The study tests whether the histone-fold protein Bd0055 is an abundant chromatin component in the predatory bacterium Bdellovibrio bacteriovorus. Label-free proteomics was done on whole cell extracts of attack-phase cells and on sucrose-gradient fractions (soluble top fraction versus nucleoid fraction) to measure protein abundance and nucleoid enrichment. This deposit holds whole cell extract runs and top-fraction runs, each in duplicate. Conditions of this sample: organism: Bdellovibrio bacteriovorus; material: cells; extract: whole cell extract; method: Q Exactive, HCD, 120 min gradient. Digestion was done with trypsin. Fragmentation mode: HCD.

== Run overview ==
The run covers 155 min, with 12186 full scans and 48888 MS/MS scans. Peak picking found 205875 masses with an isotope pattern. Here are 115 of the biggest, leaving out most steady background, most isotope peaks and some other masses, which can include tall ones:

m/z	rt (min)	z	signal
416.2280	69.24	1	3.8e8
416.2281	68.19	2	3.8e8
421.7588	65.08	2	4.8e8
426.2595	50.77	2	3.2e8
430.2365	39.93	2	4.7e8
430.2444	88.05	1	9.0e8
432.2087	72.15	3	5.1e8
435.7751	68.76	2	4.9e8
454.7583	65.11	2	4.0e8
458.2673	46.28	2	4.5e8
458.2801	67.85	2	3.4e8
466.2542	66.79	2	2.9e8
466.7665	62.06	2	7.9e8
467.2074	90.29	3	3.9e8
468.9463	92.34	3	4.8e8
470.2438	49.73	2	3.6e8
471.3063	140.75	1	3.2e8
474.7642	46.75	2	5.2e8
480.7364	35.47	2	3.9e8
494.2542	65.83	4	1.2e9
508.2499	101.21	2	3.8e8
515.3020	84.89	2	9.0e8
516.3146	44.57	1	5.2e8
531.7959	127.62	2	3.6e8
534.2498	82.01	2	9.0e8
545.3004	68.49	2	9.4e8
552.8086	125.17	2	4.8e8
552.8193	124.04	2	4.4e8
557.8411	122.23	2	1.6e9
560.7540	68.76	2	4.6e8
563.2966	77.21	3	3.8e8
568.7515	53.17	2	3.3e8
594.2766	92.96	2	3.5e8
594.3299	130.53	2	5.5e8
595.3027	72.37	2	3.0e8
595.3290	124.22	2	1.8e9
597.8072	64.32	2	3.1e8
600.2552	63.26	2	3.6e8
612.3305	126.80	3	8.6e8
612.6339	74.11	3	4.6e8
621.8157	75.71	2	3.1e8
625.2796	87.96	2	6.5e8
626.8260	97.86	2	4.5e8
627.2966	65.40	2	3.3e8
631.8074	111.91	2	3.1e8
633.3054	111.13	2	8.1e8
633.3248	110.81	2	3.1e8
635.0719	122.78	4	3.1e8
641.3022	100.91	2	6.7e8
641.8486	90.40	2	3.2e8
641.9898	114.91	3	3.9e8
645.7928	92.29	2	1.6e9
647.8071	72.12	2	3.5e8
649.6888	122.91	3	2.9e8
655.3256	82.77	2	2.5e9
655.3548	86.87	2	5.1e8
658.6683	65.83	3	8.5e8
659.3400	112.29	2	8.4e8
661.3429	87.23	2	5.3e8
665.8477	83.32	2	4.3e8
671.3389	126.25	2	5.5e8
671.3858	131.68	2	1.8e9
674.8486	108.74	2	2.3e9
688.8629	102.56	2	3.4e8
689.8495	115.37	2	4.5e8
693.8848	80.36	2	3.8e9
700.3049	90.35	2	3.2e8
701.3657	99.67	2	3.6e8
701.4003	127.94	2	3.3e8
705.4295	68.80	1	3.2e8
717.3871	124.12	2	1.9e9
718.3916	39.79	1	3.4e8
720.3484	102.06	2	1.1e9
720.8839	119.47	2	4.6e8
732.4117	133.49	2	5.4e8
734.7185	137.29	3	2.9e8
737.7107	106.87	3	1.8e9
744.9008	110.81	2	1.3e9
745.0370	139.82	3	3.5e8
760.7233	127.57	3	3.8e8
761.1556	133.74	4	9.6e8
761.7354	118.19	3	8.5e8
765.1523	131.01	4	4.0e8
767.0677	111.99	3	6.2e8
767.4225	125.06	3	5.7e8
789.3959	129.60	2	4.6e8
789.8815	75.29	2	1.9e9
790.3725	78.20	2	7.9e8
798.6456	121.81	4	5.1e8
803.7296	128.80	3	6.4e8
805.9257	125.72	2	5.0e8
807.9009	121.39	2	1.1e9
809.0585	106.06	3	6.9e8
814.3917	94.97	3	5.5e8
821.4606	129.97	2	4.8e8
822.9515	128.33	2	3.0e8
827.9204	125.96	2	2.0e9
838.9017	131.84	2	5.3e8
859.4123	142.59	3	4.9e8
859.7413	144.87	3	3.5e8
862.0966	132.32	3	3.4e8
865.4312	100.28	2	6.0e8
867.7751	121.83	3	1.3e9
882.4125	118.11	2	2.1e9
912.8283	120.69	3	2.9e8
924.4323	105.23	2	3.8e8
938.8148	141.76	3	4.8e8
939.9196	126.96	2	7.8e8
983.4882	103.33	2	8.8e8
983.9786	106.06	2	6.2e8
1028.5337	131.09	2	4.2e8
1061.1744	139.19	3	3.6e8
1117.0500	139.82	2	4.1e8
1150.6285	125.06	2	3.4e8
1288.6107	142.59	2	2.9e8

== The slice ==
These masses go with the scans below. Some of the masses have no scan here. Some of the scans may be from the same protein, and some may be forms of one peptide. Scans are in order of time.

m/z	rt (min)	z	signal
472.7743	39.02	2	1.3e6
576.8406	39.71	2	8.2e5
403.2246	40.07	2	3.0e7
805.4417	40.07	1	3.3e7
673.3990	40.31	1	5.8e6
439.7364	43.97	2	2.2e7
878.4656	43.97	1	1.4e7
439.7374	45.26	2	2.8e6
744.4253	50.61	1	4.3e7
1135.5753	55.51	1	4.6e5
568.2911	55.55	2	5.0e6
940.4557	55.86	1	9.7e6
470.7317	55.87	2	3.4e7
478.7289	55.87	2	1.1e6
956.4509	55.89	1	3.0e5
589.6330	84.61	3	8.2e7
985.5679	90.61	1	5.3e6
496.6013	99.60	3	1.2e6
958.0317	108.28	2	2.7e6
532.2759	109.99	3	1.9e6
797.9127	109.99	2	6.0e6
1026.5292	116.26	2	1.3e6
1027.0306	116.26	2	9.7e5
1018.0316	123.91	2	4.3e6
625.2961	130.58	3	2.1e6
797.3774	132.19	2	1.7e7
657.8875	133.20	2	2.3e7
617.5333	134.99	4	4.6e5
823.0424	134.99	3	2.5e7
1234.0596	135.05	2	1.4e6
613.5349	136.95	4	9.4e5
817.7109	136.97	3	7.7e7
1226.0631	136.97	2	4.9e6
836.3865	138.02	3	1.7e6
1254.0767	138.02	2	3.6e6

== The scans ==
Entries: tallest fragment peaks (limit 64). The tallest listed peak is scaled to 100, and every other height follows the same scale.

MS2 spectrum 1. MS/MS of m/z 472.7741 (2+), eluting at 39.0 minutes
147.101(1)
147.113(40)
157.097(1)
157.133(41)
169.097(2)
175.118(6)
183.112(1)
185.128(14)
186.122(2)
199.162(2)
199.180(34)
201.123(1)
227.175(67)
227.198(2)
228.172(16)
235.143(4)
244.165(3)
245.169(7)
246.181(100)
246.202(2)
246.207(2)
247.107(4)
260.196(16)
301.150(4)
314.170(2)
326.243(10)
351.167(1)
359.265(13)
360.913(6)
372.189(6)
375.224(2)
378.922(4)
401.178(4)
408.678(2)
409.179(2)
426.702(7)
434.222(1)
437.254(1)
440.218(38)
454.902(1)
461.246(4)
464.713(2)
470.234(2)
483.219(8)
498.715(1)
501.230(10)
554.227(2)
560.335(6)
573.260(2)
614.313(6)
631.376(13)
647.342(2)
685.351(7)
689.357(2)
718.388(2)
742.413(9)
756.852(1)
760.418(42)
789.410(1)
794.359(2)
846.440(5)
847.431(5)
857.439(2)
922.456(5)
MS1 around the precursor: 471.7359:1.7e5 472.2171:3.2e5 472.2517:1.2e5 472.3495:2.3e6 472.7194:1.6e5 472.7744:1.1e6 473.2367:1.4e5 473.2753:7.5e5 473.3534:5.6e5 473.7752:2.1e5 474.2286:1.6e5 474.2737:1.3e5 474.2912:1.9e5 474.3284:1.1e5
Sequence: AIEAK[+57.0215]DLK
Confidence in the match: more likely than not
Alternatives: ALEKENIK [less likely]
Different peptides fit this precursor.
From: Small ribosomal subunit protein bS20 (rpsT, Q6MMZ9), if the peptide is right
What each peak is, assuming the first: 147.113 (y(1)); 157.133 (a(2)); 185.128 (b(2)); 260.196 (y(2)); 314.170 (b(3)); 372.189 (internal-AK[+57.0215]D); 375.224 (y(3)); 437.254 (y(7)^2); 501.230 (internal-EAK[+57.0215]D); 560.335 (y(4)); 631.376 (y(5)); 685.351 (b(6)); 742.413 (y(6)-H2O); 760.418 (y(6))

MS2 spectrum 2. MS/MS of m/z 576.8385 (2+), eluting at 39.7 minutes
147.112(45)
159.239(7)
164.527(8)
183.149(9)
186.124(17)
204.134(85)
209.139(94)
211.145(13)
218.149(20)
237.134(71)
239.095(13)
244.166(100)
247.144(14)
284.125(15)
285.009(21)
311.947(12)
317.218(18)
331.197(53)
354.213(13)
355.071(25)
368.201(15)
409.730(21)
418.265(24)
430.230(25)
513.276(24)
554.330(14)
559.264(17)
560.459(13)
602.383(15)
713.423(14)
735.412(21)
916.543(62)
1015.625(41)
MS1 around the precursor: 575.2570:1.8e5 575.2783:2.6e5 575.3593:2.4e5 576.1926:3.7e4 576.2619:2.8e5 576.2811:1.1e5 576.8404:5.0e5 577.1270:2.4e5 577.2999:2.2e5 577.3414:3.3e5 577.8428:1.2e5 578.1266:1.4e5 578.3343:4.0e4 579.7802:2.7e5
Sequence: HVEK[+57.0215]AITLGK
Confidence in the match: more likely than not
Alternatives: none
From: Large ribosomal subunit protein bL17 (rplQ, Q6MJ37), if the peptide is right
What each peak is: 147.112 (y(1)); 186.124 (y(2)-H2O); 204.134 (y(2)); 209.139 (a(2)); 237.134 (b(2)); 317.218 (y(3)); 409.730 (b(7)-H2O^2); 418.265 (y(4)); 602.383 (y(6)); 735.412 (b(6)); 916.543 (y(8))

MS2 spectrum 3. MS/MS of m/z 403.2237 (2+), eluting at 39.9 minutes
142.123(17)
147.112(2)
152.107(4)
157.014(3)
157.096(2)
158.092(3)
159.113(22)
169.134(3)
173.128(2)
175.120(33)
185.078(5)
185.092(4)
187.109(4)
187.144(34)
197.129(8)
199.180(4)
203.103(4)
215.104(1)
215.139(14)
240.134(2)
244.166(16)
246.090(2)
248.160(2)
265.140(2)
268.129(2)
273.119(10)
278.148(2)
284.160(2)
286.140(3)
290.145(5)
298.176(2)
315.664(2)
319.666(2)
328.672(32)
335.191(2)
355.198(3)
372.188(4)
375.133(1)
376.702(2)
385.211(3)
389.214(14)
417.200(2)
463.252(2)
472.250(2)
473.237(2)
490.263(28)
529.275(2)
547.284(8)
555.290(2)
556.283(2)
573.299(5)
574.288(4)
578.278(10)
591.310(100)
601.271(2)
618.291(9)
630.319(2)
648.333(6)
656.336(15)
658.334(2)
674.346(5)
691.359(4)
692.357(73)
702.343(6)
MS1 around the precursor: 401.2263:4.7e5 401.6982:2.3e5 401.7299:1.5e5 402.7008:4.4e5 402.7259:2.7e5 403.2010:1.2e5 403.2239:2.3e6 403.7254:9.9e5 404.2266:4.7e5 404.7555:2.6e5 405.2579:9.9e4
Sequence: ITTTVDR
Confidence in the match: almost certain
Alternatives: none
From: Large ribosomal subunit protein bL17 (rplQ, Q6MJ37)
What each peak is: 158.092 (y(1)-NH3); 175.120 (y(1)); 185.092 (internal-TT-H2O); 187.109 (internal-VD-CO); 187.144 (a(2)); 197.129 (b(2)-H2O); 203.103 (internal-TT); 215.104 (internal-VD); 215.139 (b(2)); 273.119 (y(2)-NH3); 290.145 (y(2)); 298.176 (b(3)-H2O); 372.188 (y(3)-NH3); 389.214 (y(3)); 417.200 (internal-TTVD); 472.250 (y(4)-H2O); 473.237 (y(4)-NH3); 490.263 (y(4)); 573.299 (y(5)-H2O); 574.288 (y(5)-NH3); 591.310 (y(5)); 674.346 (y(6)-H2O); 692.357 (y(6))
Probably mixed in: LLDQSTK, charge 2, m/z 402.73; its peaks: 147.112 (y(1)); 248.160 (y(2)); 335.191 (y(3)); 463.252 (y(4)); 578.278 (y(5)); 691.359 (y(6))

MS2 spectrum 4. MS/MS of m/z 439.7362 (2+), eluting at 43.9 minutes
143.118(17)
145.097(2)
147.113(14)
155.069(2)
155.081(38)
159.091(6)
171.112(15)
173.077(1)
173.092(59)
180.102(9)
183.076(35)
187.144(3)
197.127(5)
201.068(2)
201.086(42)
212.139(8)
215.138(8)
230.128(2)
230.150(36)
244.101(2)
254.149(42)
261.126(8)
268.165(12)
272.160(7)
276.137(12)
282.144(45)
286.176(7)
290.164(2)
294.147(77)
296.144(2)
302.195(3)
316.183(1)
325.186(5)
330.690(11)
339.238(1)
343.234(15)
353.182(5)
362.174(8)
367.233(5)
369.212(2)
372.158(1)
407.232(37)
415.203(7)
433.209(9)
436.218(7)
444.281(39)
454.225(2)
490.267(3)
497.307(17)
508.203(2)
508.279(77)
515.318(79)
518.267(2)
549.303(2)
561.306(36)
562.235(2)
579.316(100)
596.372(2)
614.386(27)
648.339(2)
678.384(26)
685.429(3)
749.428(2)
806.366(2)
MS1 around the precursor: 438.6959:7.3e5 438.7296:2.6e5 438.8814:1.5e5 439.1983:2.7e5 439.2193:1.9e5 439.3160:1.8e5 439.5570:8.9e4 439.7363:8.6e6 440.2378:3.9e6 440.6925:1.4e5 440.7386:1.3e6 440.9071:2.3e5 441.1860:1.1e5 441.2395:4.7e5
Sequence: EAVATIM[+15.9949]K
Confidence in the match: almost certain
Alternatives: none
From: Large ribosomal subunit protein bL17 (rplQ, Q6MJ37)
What each peak is: 143.118 (internal-AV-CO); 147.113 (y(1)); 171.112 (internal-AV); 173.092 (a(2)); 183.076 (b(2)-H2O); 187.144 (internal-TI-CO); 197.127 (internal-TI-H2O); 201.086 (b(2)); 215.138 (internal-TI); 230.150 (y(2)-CH4SO); 261.126 (internal-IM[+15.9949]); 268.165 (internal-ATI-H2O); 272.160 (a(3)); 276.137 (y(2)-H2O); 282.144 (b(3)-H2O); 286.176 (internal-ATI); 290.164 (y(5)^2); 294.147 (y(2)); 330.690 (y(6)-H2O^2); 343.234 (y(3)-CH4SO); 353.182 (b(4)-H2O); 362.174 (internal-TIM[+15.9949]); 407.232 (y(3)); 433.209 (internal-ATIM[+15.9949]); 444.281 (y(4)-CH4SO); 454.225 (b(5)-H2O); 490.267 (y(4)-H2O); 508.279 (y(4)); 515.318 (y(5)-CH4SO); 561.306 (y(5)-H2O); 579.316 (y(5)); 614.386 (y(6)-CH4SO); 678.384 (y(6)); 749.428 (y(7))

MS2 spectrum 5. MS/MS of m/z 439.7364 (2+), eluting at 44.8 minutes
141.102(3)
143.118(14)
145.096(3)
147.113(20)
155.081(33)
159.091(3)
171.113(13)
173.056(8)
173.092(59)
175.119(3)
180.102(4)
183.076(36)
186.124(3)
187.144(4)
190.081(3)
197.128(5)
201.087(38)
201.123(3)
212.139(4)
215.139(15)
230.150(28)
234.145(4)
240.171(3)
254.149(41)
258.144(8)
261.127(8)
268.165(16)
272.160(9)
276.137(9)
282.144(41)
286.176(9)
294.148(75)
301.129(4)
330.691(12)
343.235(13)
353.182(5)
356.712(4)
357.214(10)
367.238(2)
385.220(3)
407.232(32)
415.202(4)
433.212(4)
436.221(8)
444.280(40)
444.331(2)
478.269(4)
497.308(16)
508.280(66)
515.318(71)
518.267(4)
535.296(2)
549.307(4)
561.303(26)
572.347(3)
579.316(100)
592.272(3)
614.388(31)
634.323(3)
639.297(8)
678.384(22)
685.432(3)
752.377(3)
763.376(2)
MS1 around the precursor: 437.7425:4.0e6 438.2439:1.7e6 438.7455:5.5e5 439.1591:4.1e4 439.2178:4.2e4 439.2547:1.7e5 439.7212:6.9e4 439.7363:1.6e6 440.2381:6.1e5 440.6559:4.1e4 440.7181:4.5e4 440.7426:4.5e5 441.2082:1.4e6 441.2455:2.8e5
Same precursor as scan 4. Shared peaks include scan 4's b(2), y(1), y(2), y(3), y(4), y(5) and y(6).
Sequence: EAVATIM[+15.9949]K
Confidence in the match: almost certain
Alternatives: none
From: Large ribosomal subunit protein bL17 (rplQ, Q6MJ37)
What each peak is: 143.118 (internal-AV-CO); 147.113 (y(1)); 171.113 (internal-AV); 173.092 (a(2)); 183.076 (b(2)-H2O); 187.144 (internal-TI-CO); 197.128 (internal-TI-H2O); 201.087 (b(2)); 215.139 (internal-TI); 230.150 (y(2)-CH4SO); 261.127 (internal-IM[+15.9949]); 268.165 (internal-ATI-H2O); 272.160 (a(3)); 276.137 (y(2)-H2O); 282.144 (b(3)-H2O); 286.176 (internal-ATI); 294.148 (y(2)); 330.691 (y(6)-H2O^2); 343.235 (y(3)-CH4SO); 353.182 (b(4)-H2O); 407.232 (y(3)); 433.212 (internal-ATIM[+15.9949]); 444.280 (y(4)-CH4SO); 508.280 (y(4)); 515.318 (y(5)-CH4SO); 561.303 (y(5)-H2O); 579.316 (y(5)); 614.388 (y(6)-CH4SO); 678.384 (y(6))

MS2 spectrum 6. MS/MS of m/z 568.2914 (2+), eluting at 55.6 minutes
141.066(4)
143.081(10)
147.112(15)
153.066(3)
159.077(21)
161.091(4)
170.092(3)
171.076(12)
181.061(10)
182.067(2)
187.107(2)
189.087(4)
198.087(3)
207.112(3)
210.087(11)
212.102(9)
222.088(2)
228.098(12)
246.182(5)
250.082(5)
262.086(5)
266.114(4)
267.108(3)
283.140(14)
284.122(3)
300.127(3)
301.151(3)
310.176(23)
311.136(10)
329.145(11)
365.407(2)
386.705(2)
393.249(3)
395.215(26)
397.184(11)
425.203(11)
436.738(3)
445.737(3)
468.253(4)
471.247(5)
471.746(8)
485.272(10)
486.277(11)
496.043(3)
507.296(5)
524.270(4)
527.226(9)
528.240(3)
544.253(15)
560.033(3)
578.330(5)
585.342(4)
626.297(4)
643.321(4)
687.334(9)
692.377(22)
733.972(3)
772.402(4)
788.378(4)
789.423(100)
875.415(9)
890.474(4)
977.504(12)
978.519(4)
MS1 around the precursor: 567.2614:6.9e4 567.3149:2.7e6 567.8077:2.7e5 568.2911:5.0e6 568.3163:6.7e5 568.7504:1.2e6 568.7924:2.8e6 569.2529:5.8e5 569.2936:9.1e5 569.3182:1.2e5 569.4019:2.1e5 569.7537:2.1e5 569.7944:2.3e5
Sequence: GTSTPNANFVK
Confidence in the match: almost certain
Alternatives: none
From: Chemotaxis MotB protein (motB, Q6MIB2)
What each peak is: 141.066 (b(2)-H2O); 147.112 (y(1)); 159.077 (b(2)); 161.091 (internal-TS-CO); 171.076 (internal-TS-H2O); 189.087 (internal-TS); 212.102 (internal-PN); 228.098 (b(3)-H2O); 246.182 (y(2)); 283.140 (internal-PNA); 329.145 (b(4)-H2O); 386.705 (y(7)-NH3^2); 393.249 (y(3)); 395.215 (y(7)^2); 397.184 (internal-PNAN); 436.738 (y(8)-H2O^2); 445.737 (y(8)^2); 507.296 (y(4)); 544.253 (internal-PNANF); 578.330 (y(5)); 643.321 (internal-PNANFV); 692.377 (y(6)); 772.402 (y(7)-NH3); 789.423 (y(7)); 890.474 (y(8)); 977.504 (y(9))
Probably mixed in: NM[+15.9949]STYVDYK, charge 2, m/z 568.75; its peaks: 262.086 (b(2)); 310.176 (y(2)); 425.203 (y(3)); 524.270 (y(4)); 687.334 (y(5)); 788.378 (y(6)); 875.415 (y(7))

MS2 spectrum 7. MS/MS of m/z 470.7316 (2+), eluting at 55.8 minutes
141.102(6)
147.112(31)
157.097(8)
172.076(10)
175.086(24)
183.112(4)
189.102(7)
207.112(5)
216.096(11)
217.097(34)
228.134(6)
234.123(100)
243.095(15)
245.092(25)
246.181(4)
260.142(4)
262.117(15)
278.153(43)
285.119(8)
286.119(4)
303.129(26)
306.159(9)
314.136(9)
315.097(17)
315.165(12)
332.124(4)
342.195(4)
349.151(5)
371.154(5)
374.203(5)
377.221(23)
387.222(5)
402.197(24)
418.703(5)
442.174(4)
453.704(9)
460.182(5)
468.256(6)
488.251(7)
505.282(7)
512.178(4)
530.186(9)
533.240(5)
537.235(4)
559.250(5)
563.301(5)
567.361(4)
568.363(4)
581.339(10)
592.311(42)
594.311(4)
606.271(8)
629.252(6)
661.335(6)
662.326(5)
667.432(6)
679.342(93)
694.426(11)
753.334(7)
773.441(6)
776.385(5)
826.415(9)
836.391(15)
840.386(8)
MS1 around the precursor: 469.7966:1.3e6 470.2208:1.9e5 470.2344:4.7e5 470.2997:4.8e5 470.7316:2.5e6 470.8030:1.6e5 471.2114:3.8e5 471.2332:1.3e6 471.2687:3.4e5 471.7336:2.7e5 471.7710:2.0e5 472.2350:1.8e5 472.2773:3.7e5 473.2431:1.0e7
Sequence: NFSSQVMK
Confidence in the match: almost certain
Alternatives: none
From: Small ribosomal subunit protein bS20 (rpsT, Q6MMZ9)
What each peak is: 147.112 (y(1)); 216.096 (internal-SQ); 228.134 (internal-QV); 234.123 (a(2)); 245.092 (b(2)-NH3); 260.142 (y(2)-H2O); 262.117 (b(2)); 278.153 (y(2)); 285.119 (internal-SSQ-H2O); 303.129 (internal-SSQ); 315.165 (internal-SQV); 332.124 (b(3)-NH3); 349.151 (b(3)); 377.221 (y(3)); 402.197 (internal-SSQV); 488.251 (y(4)-NH3); 505.282 (y(4)); 592.311 (y(5)); 661.335 (y(6)-H2O); 679.342 (y(6)); 826.415 (y(7))

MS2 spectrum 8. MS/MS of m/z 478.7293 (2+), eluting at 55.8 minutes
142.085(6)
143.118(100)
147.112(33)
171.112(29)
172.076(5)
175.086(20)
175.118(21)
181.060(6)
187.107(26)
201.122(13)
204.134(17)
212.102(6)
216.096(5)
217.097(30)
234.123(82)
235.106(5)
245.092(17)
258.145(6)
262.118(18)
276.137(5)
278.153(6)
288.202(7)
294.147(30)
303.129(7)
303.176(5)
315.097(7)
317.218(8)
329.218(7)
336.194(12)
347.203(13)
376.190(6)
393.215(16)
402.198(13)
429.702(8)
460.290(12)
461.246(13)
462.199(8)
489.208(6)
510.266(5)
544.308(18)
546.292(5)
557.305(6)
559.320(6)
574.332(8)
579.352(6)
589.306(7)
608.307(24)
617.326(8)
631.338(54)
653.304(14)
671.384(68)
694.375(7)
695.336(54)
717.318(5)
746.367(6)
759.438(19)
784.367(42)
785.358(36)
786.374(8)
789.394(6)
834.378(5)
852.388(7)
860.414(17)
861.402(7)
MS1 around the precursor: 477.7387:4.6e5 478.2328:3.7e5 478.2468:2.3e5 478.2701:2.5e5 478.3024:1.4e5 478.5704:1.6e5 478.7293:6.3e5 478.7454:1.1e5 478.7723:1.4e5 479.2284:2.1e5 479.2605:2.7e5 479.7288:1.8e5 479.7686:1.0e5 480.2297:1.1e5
Against scan 7, this peptide measures about 16.00 Da heavier. Shared peaks include scan 7's b(2) and y(1). Shifted by that mass: scan 7's y(2) to 294.147, y(3) to 393.215, y(5) to 608.307, y(6) to 695.336.
Sequence: NFSSQVM[+15.9949]K
Confidence in the match: almost certain
Alternatives: none
From: Small ribosomal subunit protein bS20 (rpsT, Q6MMZ9)
What each peak is: 147.112 (y(1)); 234.123 (a(2)); 245.092 (b(2)-NH3); 262.118 (b(2)); 276.137 (y(2)-H2O); 294.147 (y(2)); 303.129 (internal-SSQ); 329.218 (y(3)-CH4SO); 376.190 (y(3)-NH3); 393.215 (y(3)); 402.198 (internal-SSQV); 462.199 (internal-SQVM[+15.9949]); 544.308 (y(5)-CH4SO); 608.307 (y(5)); 631.338 (y(6)-CH4SO); 695.336 (y(6))

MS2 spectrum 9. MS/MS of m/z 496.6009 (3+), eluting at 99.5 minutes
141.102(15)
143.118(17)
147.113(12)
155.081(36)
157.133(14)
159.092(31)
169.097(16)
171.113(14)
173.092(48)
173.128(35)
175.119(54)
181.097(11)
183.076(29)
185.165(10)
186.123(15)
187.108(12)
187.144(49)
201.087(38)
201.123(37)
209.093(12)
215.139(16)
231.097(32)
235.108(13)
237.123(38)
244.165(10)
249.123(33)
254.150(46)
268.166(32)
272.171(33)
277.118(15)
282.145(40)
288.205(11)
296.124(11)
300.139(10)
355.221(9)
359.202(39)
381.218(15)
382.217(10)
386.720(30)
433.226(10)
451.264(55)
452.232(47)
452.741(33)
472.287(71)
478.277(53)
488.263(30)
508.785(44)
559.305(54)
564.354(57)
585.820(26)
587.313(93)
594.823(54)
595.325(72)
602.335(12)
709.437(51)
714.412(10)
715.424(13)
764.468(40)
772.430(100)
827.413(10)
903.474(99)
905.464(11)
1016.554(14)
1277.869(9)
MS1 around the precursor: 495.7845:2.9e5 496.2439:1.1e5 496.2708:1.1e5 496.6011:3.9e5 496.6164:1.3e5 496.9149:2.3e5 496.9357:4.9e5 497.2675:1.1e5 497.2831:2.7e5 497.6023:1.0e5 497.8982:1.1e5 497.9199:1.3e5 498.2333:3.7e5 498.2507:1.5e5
Against scan 5, the neutral mass is about 609.32 Da heavier. The peaks in common include that scan's b(2). Shifted by that mass: that scan's y(2) to 903.474 (y(7) here), y(3) to 1016.554 (y(8) here).
Sequence: EAVATIMK[+57.0215]DLSPR
Confidence in the match: highly likely
Alternatives: none
From: Large ribosomal subunit protein bL17 (rplQ, Q6MJ37)
What each peak is: 143.118 (internal-AV-CO); 171.113 (internal-AV); 173.092 (a(2)); 173.128 (internal-LS-CO); 175.119 (y(1)); 183.076 (b(2)-H2O); 187.144 (internal-TI-CO); 201.087 (b(2)); 201.123 (internal-LS); 215.139 (internal-TI); 272.171 (y(2)); 282.145 (b(3)-H2O); 359.202 (y(3)); 386.720 (y(6)^2); 472.287 (y(4)); 508.785 (y(8)^2); 559.305 (y(9)^2); 585.820 (y(10)-H2O^2); 587.313 (y(5)); 594.823 (y(10)^2); 595.325 (y(10)^2 isotope); 772.430 (y(6)); 903.474 (y(7)); 1016.554 (y(8))

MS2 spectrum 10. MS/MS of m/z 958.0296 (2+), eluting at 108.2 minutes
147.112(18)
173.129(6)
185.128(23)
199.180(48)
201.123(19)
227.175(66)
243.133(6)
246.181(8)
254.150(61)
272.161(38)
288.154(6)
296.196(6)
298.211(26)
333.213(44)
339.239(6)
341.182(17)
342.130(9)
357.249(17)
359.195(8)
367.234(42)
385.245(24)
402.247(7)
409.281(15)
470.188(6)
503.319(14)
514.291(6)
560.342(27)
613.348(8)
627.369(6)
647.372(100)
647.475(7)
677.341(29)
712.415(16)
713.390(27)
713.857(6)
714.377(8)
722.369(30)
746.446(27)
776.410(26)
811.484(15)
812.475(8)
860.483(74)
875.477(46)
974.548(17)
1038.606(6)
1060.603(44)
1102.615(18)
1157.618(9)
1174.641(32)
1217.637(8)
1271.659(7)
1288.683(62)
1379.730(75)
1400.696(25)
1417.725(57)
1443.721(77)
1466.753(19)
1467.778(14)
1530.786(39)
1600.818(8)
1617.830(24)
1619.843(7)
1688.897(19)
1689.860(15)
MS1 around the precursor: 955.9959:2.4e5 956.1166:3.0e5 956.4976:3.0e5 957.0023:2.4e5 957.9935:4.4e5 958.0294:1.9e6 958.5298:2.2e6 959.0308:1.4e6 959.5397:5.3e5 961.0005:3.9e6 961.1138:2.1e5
Sequence: ILASLENNTVNVSGGISVK
Confidence in the match: almost certain
Alternatives: none
From: Chemotaxis MotB protein (motB, Q6MIB2)
What each peak is: 147.112 (y(1)); 173.129 (internal-SL-CO); 185.128 (internal-LA); 199.180 (a(2)); 201.123 (internal-SL); 227.175 (b(2)); 243.133 (internal-LE); 246.181 (y(2)); 254.150 (internal-LAS-H2O); 272.161 (internal-LAS); 298.211 (b(3)); 333.213 (y(3)); 357.249 (a(4)); 367.234 (b(4)-H2O); 385.245 (b(4)); 503.319 (y(5)); 560.342 (y(6)); 627.369 (b(6)); 647.372 (y(7)); 746.446 (y(8)); 860.483 (y(9)); 1060.603 (y(11)); 1157.618 (y(12)-NH3); 1174.641 (y(12)); 1271.659 (y(13)-NH3); 1288.683 (y(13)); 1400.696 (y(14)-NH3); 1417.725 (y(14)); 1600.818 (y(16)-NH3); 1617.830 (y(16)); 1688.897 (y(17))

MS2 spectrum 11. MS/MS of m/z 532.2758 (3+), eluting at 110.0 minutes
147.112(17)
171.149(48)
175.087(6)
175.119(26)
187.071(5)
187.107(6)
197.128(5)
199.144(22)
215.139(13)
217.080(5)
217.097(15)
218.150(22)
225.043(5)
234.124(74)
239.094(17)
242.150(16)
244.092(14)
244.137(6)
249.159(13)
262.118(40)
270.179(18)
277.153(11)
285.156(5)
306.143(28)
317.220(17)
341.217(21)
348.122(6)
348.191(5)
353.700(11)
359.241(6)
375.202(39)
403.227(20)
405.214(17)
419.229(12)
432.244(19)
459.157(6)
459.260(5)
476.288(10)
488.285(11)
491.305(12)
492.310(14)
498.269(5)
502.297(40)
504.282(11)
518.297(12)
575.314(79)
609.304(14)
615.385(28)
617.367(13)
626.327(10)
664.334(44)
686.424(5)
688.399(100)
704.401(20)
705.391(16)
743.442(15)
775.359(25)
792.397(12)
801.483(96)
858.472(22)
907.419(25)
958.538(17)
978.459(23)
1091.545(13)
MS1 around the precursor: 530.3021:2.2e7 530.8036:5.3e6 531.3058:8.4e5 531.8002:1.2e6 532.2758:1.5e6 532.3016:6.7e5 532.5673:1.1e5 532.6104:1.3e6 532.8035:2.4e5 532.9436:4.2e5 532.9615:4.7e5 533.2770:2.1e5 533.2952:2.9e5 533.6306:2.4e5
Sequence: VVAAYLADQMTDVAK
Confidence in the match: almost certain
Alternatives: none
From: Chemotaxis MotB protein (motB, Q6MIB2)
What each peak is: 147.112 (y(1)); 171.149 (a(2)); 199.144 (b(2)); 218.150 (y(2)); 242.150 (internal-VAA); 270.179 (b(3)); 306.143 (internal-AAY); 317.220 (y(3)); 341.217 (b(4)); 348.122 (internal-MTD); 348.191 (internal-AYL); 405.214 (internal-VAAY); 419.229 (internal-AAYL); 432.244 (y(4)); 476.288 (a(5)); 504.282 (b(5)); 617.367 (b(6)); 664.334 (y(6)); 688.399 (b(7)); 775.359 (y(7)-NH3); 792.397 (y(7)); 907.419 (y(8)); 978.459 (y(9)); 1091.545 (y(10))

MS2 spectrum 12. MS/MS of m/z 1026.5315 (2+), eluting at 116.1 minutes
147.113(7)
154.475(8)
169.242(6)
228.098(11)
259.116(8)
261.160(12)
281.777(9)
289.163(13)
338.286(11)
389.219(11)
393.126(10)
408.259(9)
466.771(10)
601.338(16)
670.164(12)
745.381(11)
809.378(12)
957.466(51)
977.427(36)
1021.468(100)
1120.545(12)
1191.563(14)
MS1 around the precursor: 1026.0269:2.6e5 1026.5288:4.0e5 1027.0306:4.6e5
Sequence: LTSGLFIQAVPDGSVM[+15.9949]SANK via the M+1 peak
Confidence in the match: highly likely
Alternatives: none
From: Chemotaxis MotB protein (motB, Q6MIB2)
What each peak is: 147.113 (y(1)); 261.160 (y(2)); 389.219 (internal-FIQ); 601.338 (b(6)-H2O); 745.381 (y(8)-CH4SO); 809.378 (y(8)); 957.466 (y(10)-CH4SO); 1021.468 (y(10)); 1120.545 (y(11)); 1191.563 (y(12))

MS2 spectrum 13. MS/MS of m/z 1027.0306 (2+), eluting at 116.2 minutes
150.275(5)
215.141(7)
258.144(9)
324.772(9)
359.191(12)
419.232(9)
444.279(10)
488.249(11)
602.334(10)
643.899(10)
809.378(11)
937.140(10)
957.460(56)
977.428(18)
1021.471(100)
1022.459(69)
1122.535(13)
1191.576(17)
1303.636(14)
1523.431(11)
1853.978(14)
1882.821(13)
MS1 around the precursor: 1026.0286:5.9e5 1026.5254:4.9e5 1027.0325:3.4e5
Sequence: LTSGLFIQAVPDGSVM[+15.9949]SANK via the M+2 peak
Confidence in the match: highly likely
Alternatives: none
From: Chemotaxis MotB protein (motB, Q6MIB2)
What each peak is: 215.141 (b(2)); 359.191 (b(4)); 419.232 (y(4)); 809.378 (y(8)); 1021.471 (y(10)); 1191.576 (y(12))

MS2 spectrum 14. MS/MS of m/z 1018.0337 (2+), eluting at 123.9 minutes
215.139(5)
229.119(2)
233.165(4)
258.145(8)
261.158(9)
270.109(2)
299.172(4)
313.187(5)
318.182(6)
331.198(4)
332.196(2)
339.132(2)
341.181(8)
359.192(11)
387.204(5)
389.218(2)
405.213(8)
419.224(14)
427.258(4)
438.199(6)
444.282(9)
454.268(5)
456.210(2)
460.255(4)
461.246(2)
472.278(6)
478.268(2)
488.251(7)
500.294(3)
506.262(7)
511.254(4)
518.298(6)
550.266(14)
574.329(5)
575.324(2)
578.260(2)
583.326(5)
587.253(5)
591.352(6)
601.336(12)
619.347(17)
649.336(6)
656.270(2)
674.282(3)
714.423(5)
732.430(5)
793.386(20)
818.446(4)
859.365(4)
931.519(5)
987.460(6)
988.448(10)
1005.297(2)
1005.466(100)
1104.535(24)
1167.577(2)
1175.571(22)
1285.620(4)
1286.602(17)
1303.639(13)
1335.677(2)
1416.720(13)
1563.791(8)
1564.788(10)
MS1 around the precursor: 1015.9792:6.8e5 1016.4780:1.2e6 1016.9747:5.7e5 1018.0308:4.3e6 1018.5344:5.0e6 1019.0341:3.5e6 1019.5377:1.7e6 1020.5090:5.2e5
Sequence: LTSGLFIQAVPDGSVMSANK
Confidence in the match: almost certain
Alternatives: none
From: Chemotaxis MotB protein (motB, Q6MIB2)
What each peak is: 215.139 (b(2)); 258.145 (internal-SGL); 261.158 (y(2)); 270.109 (internal-PDG); 299.172 (internal-QAV); 313.187 (internal-IQA); 318.182 (internal-GLF); 331.198 (a(4)); 332.196 (y(3)); 341.181 (b(4)-H2O); 359.192 (b(4)); 389.218 (internal-FIQ); 405.213 (internal-SGLF); 419.224 (y(4)); 444.282 (a(5)); 454.268 (b(5)-H2O); 456.210 (internal-PDGSV); 460.255 (internal-FIQA); 472.278 (b(5)); 550.266 (y(5)); 587.253 (internal-PDGSVM); 591.352 (a(6)); 601.336 (b(6)-H2O); 619.347 (b(6)); 649.336 (y(6)); 714.423 (b(7)-H2O); 732.430 (b(7)); 793.386 (y(8)); 931.519 (b(9)); 987.460 (y(10)-H2O); 988.448 (y(10)-NH3); 1005.466 (y(10)); 1104.535 (y(11)); 1175.571 (y(12)); 1285.620 (y(13)-H2O); 1286.602 (y(13)-NH3); 1303.639 (y(13)); 1416.720 (y(14)); 1563.791 (y(15)); 1564.788 (y(15) isotope)

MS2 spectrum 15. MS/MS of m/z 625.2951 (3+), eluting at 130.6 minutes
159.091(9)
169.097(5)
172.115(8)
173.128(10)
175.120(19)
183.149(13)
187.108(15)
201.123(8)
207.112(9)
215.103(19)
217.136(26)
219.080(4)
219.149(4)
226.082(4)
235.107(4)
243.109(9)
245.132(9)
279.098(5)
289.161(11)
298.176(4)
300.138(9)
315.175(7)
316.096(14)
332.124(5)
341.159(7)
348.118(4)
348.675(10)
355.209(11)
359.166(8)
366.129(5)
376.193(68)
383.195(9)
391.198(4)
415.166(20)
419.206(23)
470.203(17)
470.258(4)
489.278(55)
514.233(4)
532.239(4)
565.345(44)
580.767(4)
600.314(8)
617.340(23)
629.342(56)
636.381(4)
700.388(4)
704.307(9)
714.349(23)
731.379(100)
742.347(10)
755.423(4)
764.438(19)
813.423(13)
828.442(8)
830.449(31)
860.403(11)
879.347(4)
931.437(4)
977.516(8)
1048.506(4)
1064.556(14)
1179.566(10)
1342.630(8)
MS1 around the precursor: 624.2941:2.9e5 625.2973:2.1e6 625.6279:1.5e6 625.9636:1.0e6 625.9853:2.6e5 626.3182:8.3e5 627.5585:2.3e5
Sequence: VDMSVYDSFVNQISNR
Confidence in the match: almost certain
Alternatives: none
From: Chemotaxis MotB protein (motB, Q6MIB2)
What each peak is: 173.128 (internal-IS-CO); 175.120 (y(1)); 187.108 (a(2)); 201.123 (internal-IS); 207.112 (internal-SF-CO); 215.103 (b(2)); 219.080 (internal-MS); 235.107 (internal-SF); 243.109 (internal-NQ); 279.098 (internal-YD); 289.161 (y(2)); 348.118 (internal-YDS-H2O); 359.166 (y(3)-NH3); 366.129 (internal-YDS); 376.193 (y(3)); 415.166 (b(4)-H2O); 489.278 (y(4)); 514.233 (b(5)-H2O); 532.239 (b(5)); 600.314 (y(5)-NH3); 617.340 (y(5)); 714.349 (y(6)-NH3); 731.379 (y(6)); 813.423 (y(7)-NH3); 830.449 (y(7)); 879.347 (b(8)-H2O); 977.516 (y(8)); 1064.556 (y(9)); 1179.566 (y(10)); 1342.630 (y(11))

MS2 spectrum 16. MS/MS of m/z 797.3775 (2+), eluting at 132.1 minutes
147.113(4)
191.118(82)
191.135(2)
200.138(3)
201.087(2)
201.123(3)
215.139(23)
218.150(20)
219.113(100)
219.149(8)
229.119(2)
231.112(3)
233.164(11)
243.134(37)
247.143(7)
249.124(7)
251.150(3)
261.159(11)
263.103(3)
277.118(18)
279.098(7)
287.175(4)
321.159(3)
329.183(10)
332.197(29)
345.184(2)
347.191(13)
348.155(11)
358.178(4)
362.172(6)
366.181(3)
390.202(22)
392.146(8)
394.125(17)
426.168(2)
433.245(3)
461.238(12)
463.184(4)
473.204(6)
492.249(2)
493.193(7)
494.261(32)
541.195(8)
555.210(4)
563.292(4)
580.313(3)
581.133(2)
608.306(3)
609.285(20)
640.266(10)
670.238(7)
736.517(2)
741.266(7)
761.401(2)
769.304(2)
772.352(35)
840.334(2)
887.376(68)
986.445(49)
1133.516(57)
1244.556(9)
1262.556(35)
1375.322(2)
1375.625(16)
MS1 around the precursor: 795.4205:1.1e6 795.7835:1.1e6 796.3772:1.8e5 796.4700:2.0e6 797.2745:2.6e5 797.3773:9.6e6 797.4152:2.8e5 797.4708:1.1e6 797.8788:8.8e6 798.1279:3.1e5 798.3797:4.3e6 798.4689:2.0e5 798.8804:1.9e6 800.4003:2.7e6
Sequence: AFLEFVDYDFEAK
Confidence in the match: almost certain
Alternatives: none
From: Large ribosomal subunit protein bL17 (rplQ, Q6MJ37)
What each peak is: 147.113 (y(1)); 191.118 (a(2)); 200.138 (y(2)-H2O); 201.087 (internal-EA); 201.123 (y(2)-NH3); 215.139 (internal-LE-CO); 218.150 (y(2)); 219.113 (b(2)); 219.149 (internal-FV-CO); 233.164 (internal-FL-CO); 243.134 (internal-LE); 247.143 (internal-FV); 249.124 (internal-EF-CO); 261.159 (internal-FL); 263.103 (internal-DF); 277.118 (internal-EF); 279.098 (internal-DY); 329.183 (y(3)-H2O); 332.197 (b(3)); 347.191 (y(3)); 348.155 (internal-FEA); 362.172 (internal-FVD); 390.202 (internal-FLE); 392.146 (internal-DFE); 394.125 (internal-DYD); 426.168 (internal-YDF); 433.245 (a(4)); 461.238 (b(4)); 463.184 (internal-DFEA); 493.193 (internal-VDYD); 494.261 (y(4)); 541.195 (internal-DYDF); 555.210 (internal-YDFE); 580.313 (a(5)); 608.306 (b(5)); 609.285 (y(5)); 772.352 (y(6)); 887.376 (y(7)); 986.445 (y(8)); 1133.516 (y(9)); 1244.556 (y(10)-H2O); 1262.556 (y(10))

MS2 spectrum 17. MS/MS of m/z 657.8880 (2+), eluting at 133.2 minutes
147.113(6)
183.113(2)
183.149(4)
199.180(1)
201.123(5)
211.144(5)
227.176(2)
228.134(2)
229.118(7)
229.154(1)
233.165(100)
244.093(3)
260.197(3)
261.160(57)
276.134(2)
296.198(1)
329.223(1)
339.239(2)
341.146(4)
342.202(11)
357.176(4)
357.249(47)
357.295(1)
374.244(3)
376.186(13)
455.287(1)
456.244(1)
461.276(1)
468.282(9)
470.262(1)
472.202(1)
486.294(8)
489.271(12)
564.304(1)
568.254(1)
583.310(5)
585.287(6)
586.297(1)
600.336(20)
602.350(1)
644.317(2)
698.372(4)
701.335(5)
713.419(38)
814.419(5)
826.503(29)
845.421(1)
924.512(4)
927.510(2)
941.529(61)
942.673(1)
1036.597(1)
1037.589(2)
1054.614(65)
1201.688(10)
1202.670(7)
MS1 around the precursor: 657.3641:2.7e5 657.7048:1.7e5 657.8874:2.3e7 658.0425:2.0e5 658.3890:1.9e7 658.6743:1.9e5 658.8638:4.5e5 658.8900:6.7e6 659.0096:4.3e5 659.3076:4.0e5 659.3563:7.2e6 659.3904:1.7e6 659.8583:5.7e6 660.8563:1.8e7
Sequence: LFLDILNEPLK
Confidence in the match: highly likely
Alternatives: LFLDLLNEPLK [less likely]
The I/L forms fit the peaks equally well.
From: Chemotaxis MotB protein (motB, Q6MIB2)
What each peak is, assuming the first: 147.113 (y(1)); 183.149 (internal-PL-CO); 199.180 (internal-IL-CO); 201.123 (internal-LD-CO); 211.144 (internal-PL); 227.176 (internal-IL); 228.134 (internal-LN); 229.118 (internal-LD); 233.165 (a(2)); 244.093 (internal-NE); 260.197 (y(2)); 261.160 (b(2)); 339.239 (y(3)-H2O); 341.146 (internal-NEP); 342.202 (internal-LDI); 357.176 (internal-LNE); 357.249 (y(3)); 374.244 (b(3)); 376.186 (internal-FLD); 455.287 (internal-LDIL); 456.244 (internal-DILN); 461.276 (a(4)); 468.282 (y(4)-H2O); 470.262 (internal-ILNE); 486.294 (y(4)); 489.271 (b(4)); 583.310 (y(5)-NH3); 600.336 (y(5)); 602.350 (b(5)); 713.419 (y(6)); 826.503 (y(7)); 924.512 (y(8)-NH3); 941.529 (y(8)); 1036.597 (y(9)-H2O); 1037.589 (y(9)-NH3); 1054.614 (y(9)); 1201.688 (y(10))

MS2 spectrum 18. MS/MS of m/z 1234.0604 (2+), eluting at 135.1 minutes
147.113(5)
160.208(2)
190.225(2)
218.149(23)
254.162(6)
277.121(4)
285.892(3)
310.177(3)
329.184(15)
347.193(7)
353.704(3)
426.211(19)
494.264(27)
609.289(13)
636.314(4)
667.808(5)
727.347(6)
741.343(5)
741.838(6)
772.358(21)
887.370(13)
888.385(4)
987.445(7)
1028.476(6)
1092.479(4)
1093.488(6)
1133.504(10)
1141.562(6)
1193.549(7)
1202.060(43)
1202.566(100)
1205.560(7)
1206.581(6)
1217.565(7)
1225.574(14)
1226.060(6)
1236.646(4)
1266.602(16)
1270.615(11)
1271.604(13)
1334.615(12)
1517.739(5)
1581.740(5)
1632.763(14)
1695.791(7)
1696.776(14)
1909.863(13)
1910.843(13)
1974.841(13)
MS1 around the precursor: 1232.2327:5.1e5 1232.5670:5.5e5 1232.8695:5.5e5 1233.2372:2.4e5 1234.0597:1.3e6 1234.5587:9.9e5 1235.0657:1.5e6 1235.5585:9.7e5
Against scan 16, the neutral mass is about 873.37 Da heavier. The peaks in common include that scan's y(1), y(2), y(3), y(4), y(5), y(6), y(7) and y(9). Moved by the same mass: scan 16's b(2) to 1092.479 (b(10) here), b(3) to 1205.560 (b(11) here), b(4) to 1334.615 (b(12) here).
Sequence: RPGDTAEM[+15.9949]AFLEFVDYDFEAK
Confidence in the match: almost certain
Alternatives: none
From: Large ribosomal subunit protein bL17 (rplQ, Q6MJ37)
What each peak is: 147.113 (y(1)); 218.149 (y(2)); 254.162 (b(2)); 329.184 (y(3)-H2O); 347.193 (y(3)); 426.211 (b(4)); 494.264 (y(4)); 609.289 (y(5)); 667.808 (b(12)^2); 727.347 (b(7)); 741.343 (b(13)^2); 772.358 (y(6)); 887.370 (y(7)); 987.445 (b(17)^2); 1028.476 (b(10)-CH4SO); 1092.479 (b(10)); 1133.504 (y(9)); 1141.562 (b(11)-CH4SO); 1202.060 (prec-CH4SO^2); 1202.566 (prec-CH4SO^2 isotope); 1205.560 (b(11)); 1270.615 (b(12)-CH4SO); 1334.615 (b(12)); 1695.791 (b(15)); 1909.863 (b(17)-CH4SO)

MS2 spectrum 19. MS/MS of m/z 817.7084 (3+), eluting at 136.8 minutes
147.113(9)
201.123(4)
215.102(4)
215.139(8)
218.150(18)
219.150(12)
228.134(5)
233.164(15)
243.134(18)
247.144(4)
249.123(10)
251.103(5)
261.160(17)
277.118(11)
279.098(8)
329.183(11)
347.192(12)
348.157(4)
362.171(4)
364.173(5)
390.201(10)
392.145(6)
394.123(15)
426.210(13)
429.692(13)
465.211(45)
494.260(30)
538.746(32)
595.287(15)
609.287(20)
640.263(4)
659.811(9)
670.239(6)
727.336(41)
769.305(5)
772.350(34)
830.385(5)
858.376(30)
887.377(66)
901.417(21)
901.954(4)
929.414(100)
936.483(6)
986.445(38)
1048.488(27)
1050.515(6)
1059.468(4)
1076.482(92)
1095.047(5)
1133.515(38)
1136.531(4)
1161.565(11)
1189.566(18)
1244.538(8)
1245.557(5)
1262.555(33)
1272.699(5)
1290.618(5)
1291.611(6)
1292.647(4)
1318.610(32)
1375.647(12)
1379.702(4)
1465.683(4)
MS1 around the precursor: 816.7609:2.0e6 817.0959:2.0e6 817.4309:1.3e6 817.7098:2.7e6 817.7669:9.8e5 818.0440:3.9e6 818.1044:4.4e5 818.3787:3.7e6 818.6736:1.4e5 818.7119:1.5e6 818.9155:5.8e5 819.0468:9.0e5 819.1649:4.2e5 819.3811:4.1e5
Against scan 18, the neutral mass is about 16.00 Da lighter. Recurring here: that scan's y(1), y(2), y(3), y(4), y(5), y(6), y(7) and y(9). Moved by the same mass, divided by the ion's charge: scan 18's b(10) to 1076.482, b(11) to 1189.566, b(12) to 1318.610, b(12)^2 to 659.811.
Sequence: RPGDTAEMAFLEFVDYDFEAK
Confidence in the match: almost certain
Alternatives: none
From: Large ribosomal subunit protein bL17 (rplQ, Q6MJ37)
What each peak is: 147.113 (y(1)); 201.123 (y(2)-NH3); 215.102 (internal-VD); 215.139 (internal-LE-CO); 218.150 (y(2)); 219.150 (internal-FV-CO); 233.164 (internal-FL-CO); 243.134 (internal-LE); 247.144 (internal-FV); 249.123 (internal-EF-CO); 251.103 (internal-DY-CO); 261.160 (internal-FL); 277.118 (internal-EF); 279.098 (internal-DY); 329.183 (y(3)-H2O); 347.192 (y(3)); 348.157 (internal-FEA); 362.171 (internal-FVD); 364.173 (b(7)^2); 390.201 (internal-FLE); 392.145 (internal-DFE); 394.123 (internal-DYD); 426.210 (b(4)); 429.692 (b(8)^2); 465.211 (b(9)^2); 494.260 (y(4)); 538.746 (b(10)^2); 595.287 (b(11)^2); 609.287 (y(5)); 659.811 (b(12)^2); 727.336 (b(7)); 772.350 (y(6)); 830.385 (a(8)); 858.376 (b(8)); 887.377 (y(7)); 901.417 (a(9)); 929.414 (b(9)); 986.445 (y(8)); 1048.488 (a(10)); 1076.482 (b(10)); 1133.515 (y(9)); 1161.565 (a(11)); 1189.566 (b(11)); 1244.538 (y(10)-H2O); 1262.555 (y(10)); 1290.618 (a(12)); 1291.611 (a(12) isotope); 1318.610 (b(12)); 1375.647 (y(11)); 1465.683 (b(13))

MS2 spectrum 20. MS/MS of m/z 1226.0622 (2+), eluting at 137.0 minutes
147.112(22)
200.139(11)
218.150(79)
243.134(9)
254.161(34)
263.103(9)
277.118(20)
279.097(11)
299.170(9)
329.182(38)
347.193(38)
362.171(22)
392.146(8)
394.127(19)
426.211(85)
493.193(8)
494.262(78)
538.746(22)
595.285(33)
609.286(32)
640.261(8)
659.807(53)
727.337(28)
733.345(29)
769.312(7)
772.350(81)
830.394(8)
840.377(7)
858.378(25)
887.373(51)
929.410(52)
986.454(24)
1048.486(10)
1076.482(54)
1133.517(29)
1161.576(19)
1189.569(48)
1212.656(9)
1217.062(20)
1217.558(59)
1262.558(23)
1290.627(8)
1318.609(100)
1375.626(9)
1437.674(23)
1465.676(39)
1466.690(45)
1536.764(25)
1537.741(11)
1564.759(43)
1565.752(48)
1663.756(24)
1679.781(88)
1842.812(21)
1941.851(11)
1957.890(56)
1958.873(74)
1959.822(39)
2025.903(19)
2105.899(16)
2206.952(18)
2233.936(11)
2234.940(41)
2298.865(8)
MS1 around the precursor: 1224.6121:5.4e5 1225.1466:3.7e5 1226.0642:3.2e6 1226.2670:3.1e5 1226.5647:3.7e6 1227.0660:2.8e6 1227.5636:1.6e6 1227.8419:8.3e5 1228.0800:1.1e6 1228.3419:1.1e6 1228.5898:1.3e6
The same neutral mass as scan 19, at another charge and at about the same time. The peaks in common include that scan's y(4), y(5), y(6), y(7), y(8), y(9), y(10) and y(11).
Sequence: RPGDTAEMAFLEFVDYDFEAK
Confidence in the match: almost certain
Alternatives: none
From: Large ribosomal subunit protein bL17 (rplQ, Q6MJ37)
What each peak is: 147.112 (y(1)); 200.139 (y(2)-H2O); 218.150 (y(2)); 243.134 (internal-LE); 254.161 (b(2)); 263.103 (internal-DF); 277.118 (internal-EF); 279.097 (internal-DY); 329.182 (y(3)-H2O); 347.193 (y(3)); 362.171 (internal-FVD); 392.146 (internal-DFE); 394.127 (internal-DYD); 426.211 (b(4)); 493.193 (internal-VDYD); 494.262 (y(4)); 538.746 (b(10)^2); 595.285 (b(11)^2); 609.286 (y(5)); 659.807 (b(12)^2); 727.337 (b(7)); 733.345 (b(13)^2); 772.350 (y(6)); 840.377 (b(15)^2); 858.378 (b(8)); 887.373 (y(7)); 929.410 (b(9)); 986.454 (y(8)); 1048.486 (a(10)); 1076.482 (b(10)); 1133.517 (y(9)); 1161.576 (a(11)); 1189.569 (b(11)); 1217.062 (prec-H2O^2); 1217.558 (prec-NH3^2); 1262.558 (y(10)); 1318.609 (b(12)); 1375.626 (y(11)); 1437.674 (a(13)); 1465.676 (b(13)); 1466.690 (b(13) isotope); 1564.759 (b(14)); 1565.752 (b(14) isotope); 1679.781 (b(15)); 1842.812 (b(16)); 1957.890 (b(17)); 2025.903 (y(17))

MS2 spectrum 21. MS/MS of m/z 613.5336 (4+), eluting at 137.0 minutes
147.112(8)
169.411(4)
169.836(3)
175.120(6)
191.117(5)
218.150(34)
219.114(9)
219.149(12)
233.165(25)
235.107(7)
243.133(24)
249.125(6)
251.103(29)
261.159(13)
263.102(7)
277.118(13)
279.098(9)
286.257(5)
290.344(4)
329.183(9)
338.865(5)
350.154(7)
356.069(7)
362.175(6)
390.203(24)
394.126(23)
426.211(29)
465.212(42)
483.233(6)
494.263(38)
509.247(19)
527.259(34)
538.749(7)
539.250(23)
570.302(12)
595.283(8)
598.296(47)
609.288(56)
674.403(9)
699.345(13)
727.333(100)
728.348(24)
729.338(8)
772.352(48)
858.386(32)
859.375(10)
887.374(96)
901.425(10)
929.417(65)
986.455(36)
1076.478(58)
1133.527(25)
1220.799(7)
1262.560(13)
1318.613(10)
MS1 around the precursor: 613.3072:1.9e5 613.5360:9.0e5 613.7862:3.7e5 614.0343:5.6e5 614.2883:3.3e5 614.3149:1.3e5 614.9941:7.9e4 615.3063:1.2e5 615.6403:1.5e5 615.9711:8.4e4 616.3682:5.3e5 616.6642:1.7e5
Same neutral mass as scan 19, at another charge and at about the same time. Recurring here: that scan's y(2), y(4), y(5), y(6), y(7), y(8), y(9) and y(10).
Sequence: RPGDTAEMAFLEFVDYDFEAK
Confidence in the match: almost certain
Alternatives: none
From: Large ribosomal subunit protein bL17 (rplQ, Q6MJ37)
What each peak is: 147.112 (y(1)); 191.117 (internal-AF-CO); 218.150 (y(2)); 219.114 (internal-AF); 233.165 (internal-FL-CO); 235.107 (internal-DF-CO); 243.133 (internal-LE); 249.125 (internal-EF-CO); 251.103 (internal-DY-CO); 261.159 (internal-FL); 263.102 (internal-DF); 277.118 (internal-EF); 279.098 (internal-DY); 329.183 (y(3)-H2O); 350.154 (internal-MAF); 362.175 (internal-FVD); 390.203 (internal-FLE); 394.126 (internal-DYD); 426.211 (b(4)); 465.212 (b(9)^2); 494.263 (y(4)); 509.247 (b(5)-H2O); 527.259 (b(5)); 538.749 (b(10)^2); 570.302 (a(6)); 595.283 (b(11)^2); 598.296 (b(6)); 609.288 (y(5)); 699.345 (a(7)); 727.333 (b(7)); 772.352 (y(6)); 858.386 (b(8)); 887.374 (y(7)); 901.425 (a(9)); 929.417 (b(9)); 986.455 (y(8)); 1076.478 (b(10)); 1133.527 (y(9)); 1262.560 (y(10)); 1318.613 (b(12))

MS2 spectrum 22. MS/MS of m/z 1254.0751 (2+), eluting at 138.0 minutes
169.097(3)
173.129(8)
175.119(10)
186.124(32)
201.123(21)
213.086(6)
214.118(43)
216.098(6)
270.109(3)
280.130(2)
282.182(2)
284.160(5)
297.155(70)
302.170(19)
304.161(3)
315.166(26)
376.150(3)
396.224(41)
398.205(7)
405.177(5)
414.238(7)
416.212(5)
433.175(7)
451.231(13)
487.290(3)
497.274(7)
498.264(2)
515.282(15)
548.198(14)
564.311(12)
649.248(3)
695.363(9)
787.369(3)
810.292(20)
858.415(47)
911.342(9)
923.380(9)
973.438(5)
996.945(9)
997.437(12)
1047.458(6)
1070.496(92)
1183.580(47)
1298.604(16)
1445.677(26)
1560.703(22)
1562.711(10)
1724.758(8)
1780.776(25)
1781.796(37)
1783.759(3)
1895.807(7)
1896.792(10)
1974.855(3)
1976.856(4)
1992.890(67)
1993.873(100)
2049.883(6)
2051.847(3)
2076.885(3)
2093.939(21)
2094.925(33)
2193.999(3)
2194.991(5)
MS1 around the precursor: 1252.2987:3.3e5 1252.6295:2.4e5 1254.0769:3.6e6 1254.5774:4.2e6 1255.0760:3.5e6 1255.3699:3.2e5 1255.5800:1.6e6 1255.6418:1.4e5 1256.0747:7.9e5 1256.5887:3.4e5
Sequence: NVTVTPDGYDFDIPDYMLFER
Confidence in the match: almost certain
Alternatives: none
From: Chemotaxis MotB protein (motB, Q6MIB2)
What each peak is: 173.129 (internal-VT-CO); 175.119 (y(1)); 186.124 (a(2)); 201.123 (internal-VT); 213.086 (internal-PD); 214.118 (b(2)); 270.109 (internal-PDG); 284.160 (internal-TVT-H2O); 297.155 (b(3)-H2O); 302.170 (internal-TVT); 304.161 (y(2)); 315.166 (b(3)); 376.150 (internal-PDY); 396.224 (b(4)-H2O); 414.238 (b(4)); 433.175 (internal-PDGY); 451.231 (y(3)); 487.290 (a(5)); 497.274 (b(5)-H2O); 515.282 (b(5)); 548.198 (internal-PDGYD); 564.311 (y(4)); 695.363 (y(5)); 858.415 (y(6)); 973.438 (y(7)); 996.945 (y(16)^2); 1047.458 (y(17)^2); 1070.496 (y(8)); 1183.580 (y(9)); 1298.604 (y(10)); 1445.677 (y(11)); 1560.703 (y(12)); 1780.776 (y(14)); 1895.807 (y(15)); 1974.855 (y(16)-H2O); 1992.890 (y(16)); 2076.885 (y(17)-NH3); 2093.939 (y(17))

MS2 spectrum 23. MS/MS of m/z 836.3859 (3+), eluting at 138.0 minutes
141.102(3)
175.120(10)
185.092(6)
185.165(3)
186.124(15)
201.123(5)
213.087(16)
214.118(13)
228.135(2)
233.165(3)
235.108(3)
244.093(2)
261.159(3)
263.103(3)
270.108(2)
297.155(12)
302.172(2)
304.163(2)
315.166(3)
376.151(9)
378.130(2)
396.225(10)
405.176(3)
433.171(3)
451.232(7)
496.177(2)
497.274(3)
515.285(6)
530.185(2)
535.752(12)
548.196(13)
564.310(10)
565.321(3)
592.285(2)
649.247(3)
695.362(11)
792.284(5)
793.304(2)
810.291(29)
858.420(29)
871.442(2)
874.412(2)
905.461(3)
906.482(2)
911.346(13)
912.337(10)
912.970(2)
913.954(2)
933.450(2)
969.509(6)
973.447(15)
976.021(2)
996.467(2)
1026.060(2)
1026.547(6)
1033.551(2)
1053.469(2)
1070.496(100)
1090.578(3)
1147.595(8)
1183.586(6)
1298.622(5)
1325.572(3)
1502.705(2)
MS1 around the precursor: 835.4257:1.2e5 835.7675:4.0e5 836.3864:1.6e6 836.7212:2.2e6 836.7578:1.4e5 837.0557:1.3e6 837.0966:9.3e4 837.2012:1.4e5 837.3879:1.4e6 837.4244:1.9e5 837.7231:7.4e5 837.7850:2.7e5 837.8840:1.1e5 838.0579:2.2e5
Same neutral mass as scan 22, at another charge and at about the same time. Shared peaks include scan 22's y(3), y(4), y(5), y(6), y(7), y(8), y(9) and y(10).
Sequence: NVTVTPDGYDFDIPDYMLFER
Confidence in the match: almost certain
Alternatives: none
From: Chemotaxis MotB protein (motB, Q6MIB2)
What each peak is: 175.120 (y(1)); 185.092 (internal-PD-CO); 186.124 (a(2)); 201.123 (internal-VT); 213.087 (internal-PD); 214.118 (b(2)); 233.165 (internal-LF-CO); 235.108 (internal-DF-CO); 261.159 (internal-LF); 263.103 (internal-DF); 270.108 (internal-PDG); 297.155 (b(3)-H2O); 302.172 (internal-TVT); 304.163 (y(2)); 315.166 (b(3)); 376.151 (internal-PDY); 378.130 (internal-DFD); 396.225 (b(4)-H2O); 433.171 (internal-PDGY); 451.232 (y(3)); 497.274 (b(5)-H2O); 515.285 (b(5)); 535.752 (y(8)^2); 548.196 (internal-PDGYD); 564.310 (y(4)); 592.285 (y(9)^2); 695.362 (y(5)); 858.420 (y(6)); 973.447 (y(7)); 1053.469 (y(8)-NH3); 1070.496 (y(8)); 1183.586 (y(9)); 1298.622 (y(10))

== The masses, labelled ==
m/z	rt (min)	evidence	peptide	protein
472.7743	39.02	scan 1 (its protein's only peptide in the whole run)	AIEAK[+57.0215]DLK (uncertain)	rpsT, if the peptide is right (rests on one peptide)
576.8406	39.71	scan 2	HVEK[+57.0215]AITLGK (uncertain)	rplQ, if the peptide is right
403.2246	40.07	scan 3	ITTTVDR	rplQ
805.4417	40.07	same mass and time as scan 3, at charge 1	ITTTVDR	rplQ
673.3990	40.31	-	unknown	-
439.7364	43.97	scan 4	EAVATIM[+15.9949]K	rplQ
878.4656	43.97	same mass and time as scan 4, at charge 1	EAVATIM[+15.9949]K	rplQ
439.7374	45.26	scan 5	EAVATIM[+15.9949]K	rplQ
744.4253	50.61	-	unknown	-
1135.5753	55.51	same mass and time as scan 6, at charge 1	GTSTPNANFVK	motB
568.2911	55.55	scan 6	GTSTPNANFVK	motB
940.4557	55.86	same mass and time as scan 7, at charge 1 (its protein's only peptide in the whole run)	NFSSQVMK	rpsT (rests on one peptide)
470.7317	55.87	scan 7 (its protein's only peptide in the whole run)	NFSSQVMK	rpsT (rests on one peptide)
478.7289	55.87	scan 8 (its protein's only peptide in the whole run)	NFSSQVM[+15.9949]K	rpsT (rests on one peptide)
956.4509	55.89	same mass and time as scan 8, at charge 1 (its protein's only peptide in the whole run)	NFSSQVM[+15.9949]K	rpsT (rests on one peptide)
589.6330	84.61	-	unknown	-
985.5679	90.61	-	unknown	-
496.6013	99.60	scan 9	EAVATIMK[+57.0215]DLSPR	rplQ
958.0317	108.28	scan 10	ILASLENNTVNVSGGISVK	motB
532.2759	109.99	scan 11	VVAAYLADQMTDVAK	motB
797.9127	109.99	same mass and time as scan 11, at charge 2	VVAAYLADQMTDVAK	motB
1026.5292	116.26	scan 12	LTSGLFIQAVPDGSVM[+15.9949]SANK via the M+1 peak	motB
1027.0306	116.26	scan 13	LTSGLFIQAVPDGSVM[+15.9949]SANK via the M+2 peak	motB
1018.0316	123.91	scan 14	LTSGLFIQAVPDGSVMSANK	motB
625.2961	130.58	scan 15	VDMSVYDSFVNQISNR	motB
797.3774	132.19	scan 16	AFLEFVDYDFEAK	rplQ
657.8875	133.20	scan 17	LFLDILNEPLK	motB
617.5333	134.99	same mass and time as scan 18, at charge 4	RPGDTAEM[+15.9949]AFLEFVDYDFEAK	rplQ
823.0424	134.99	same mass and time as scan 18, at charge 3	RPGDTAEM[+15.9949]AFLEFVDYDFEAK	rplQ
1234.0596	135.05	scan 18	RPGDTAEM[+15.9949]AFLEFVDYDFEAK	rplQ
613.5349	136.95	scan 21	RPGDTAEMAFLEFVDYDFEAK	rplQ
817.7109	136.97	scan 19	RPGDTAEMAFLEFVDYDFEAK	rplQ
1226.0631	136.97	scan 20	RPGDTAEMAFLEFVDYDFEAK	rplQ
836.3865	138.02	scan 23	NVTVTPDGYDFDIPDYMLFER	motB
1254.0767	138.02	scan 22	NVTVTPDGYDFDIPDYMLFER	motB

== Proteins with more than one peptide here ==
- Scans 3, 4, 5, 9, 16, 18, 19, 20 and 21: 5 peptides of Large ribosomal subunit protein bL17 (rplQ, Q6MJ37). These scans cover residues 35-41, 75-87 and 104-124 of its 181 residues. Scan 2 may belong here too.
- Scans 6, 10, 11, 12, 13, 14, 15, 17, 22 and 23: 7 peptides of Chemotaxis MotB protein (motB, Q6MIB2). These scans cover residues 82-92, 115-161, 180-199, 212-230 and 273-288 of its 318 residues.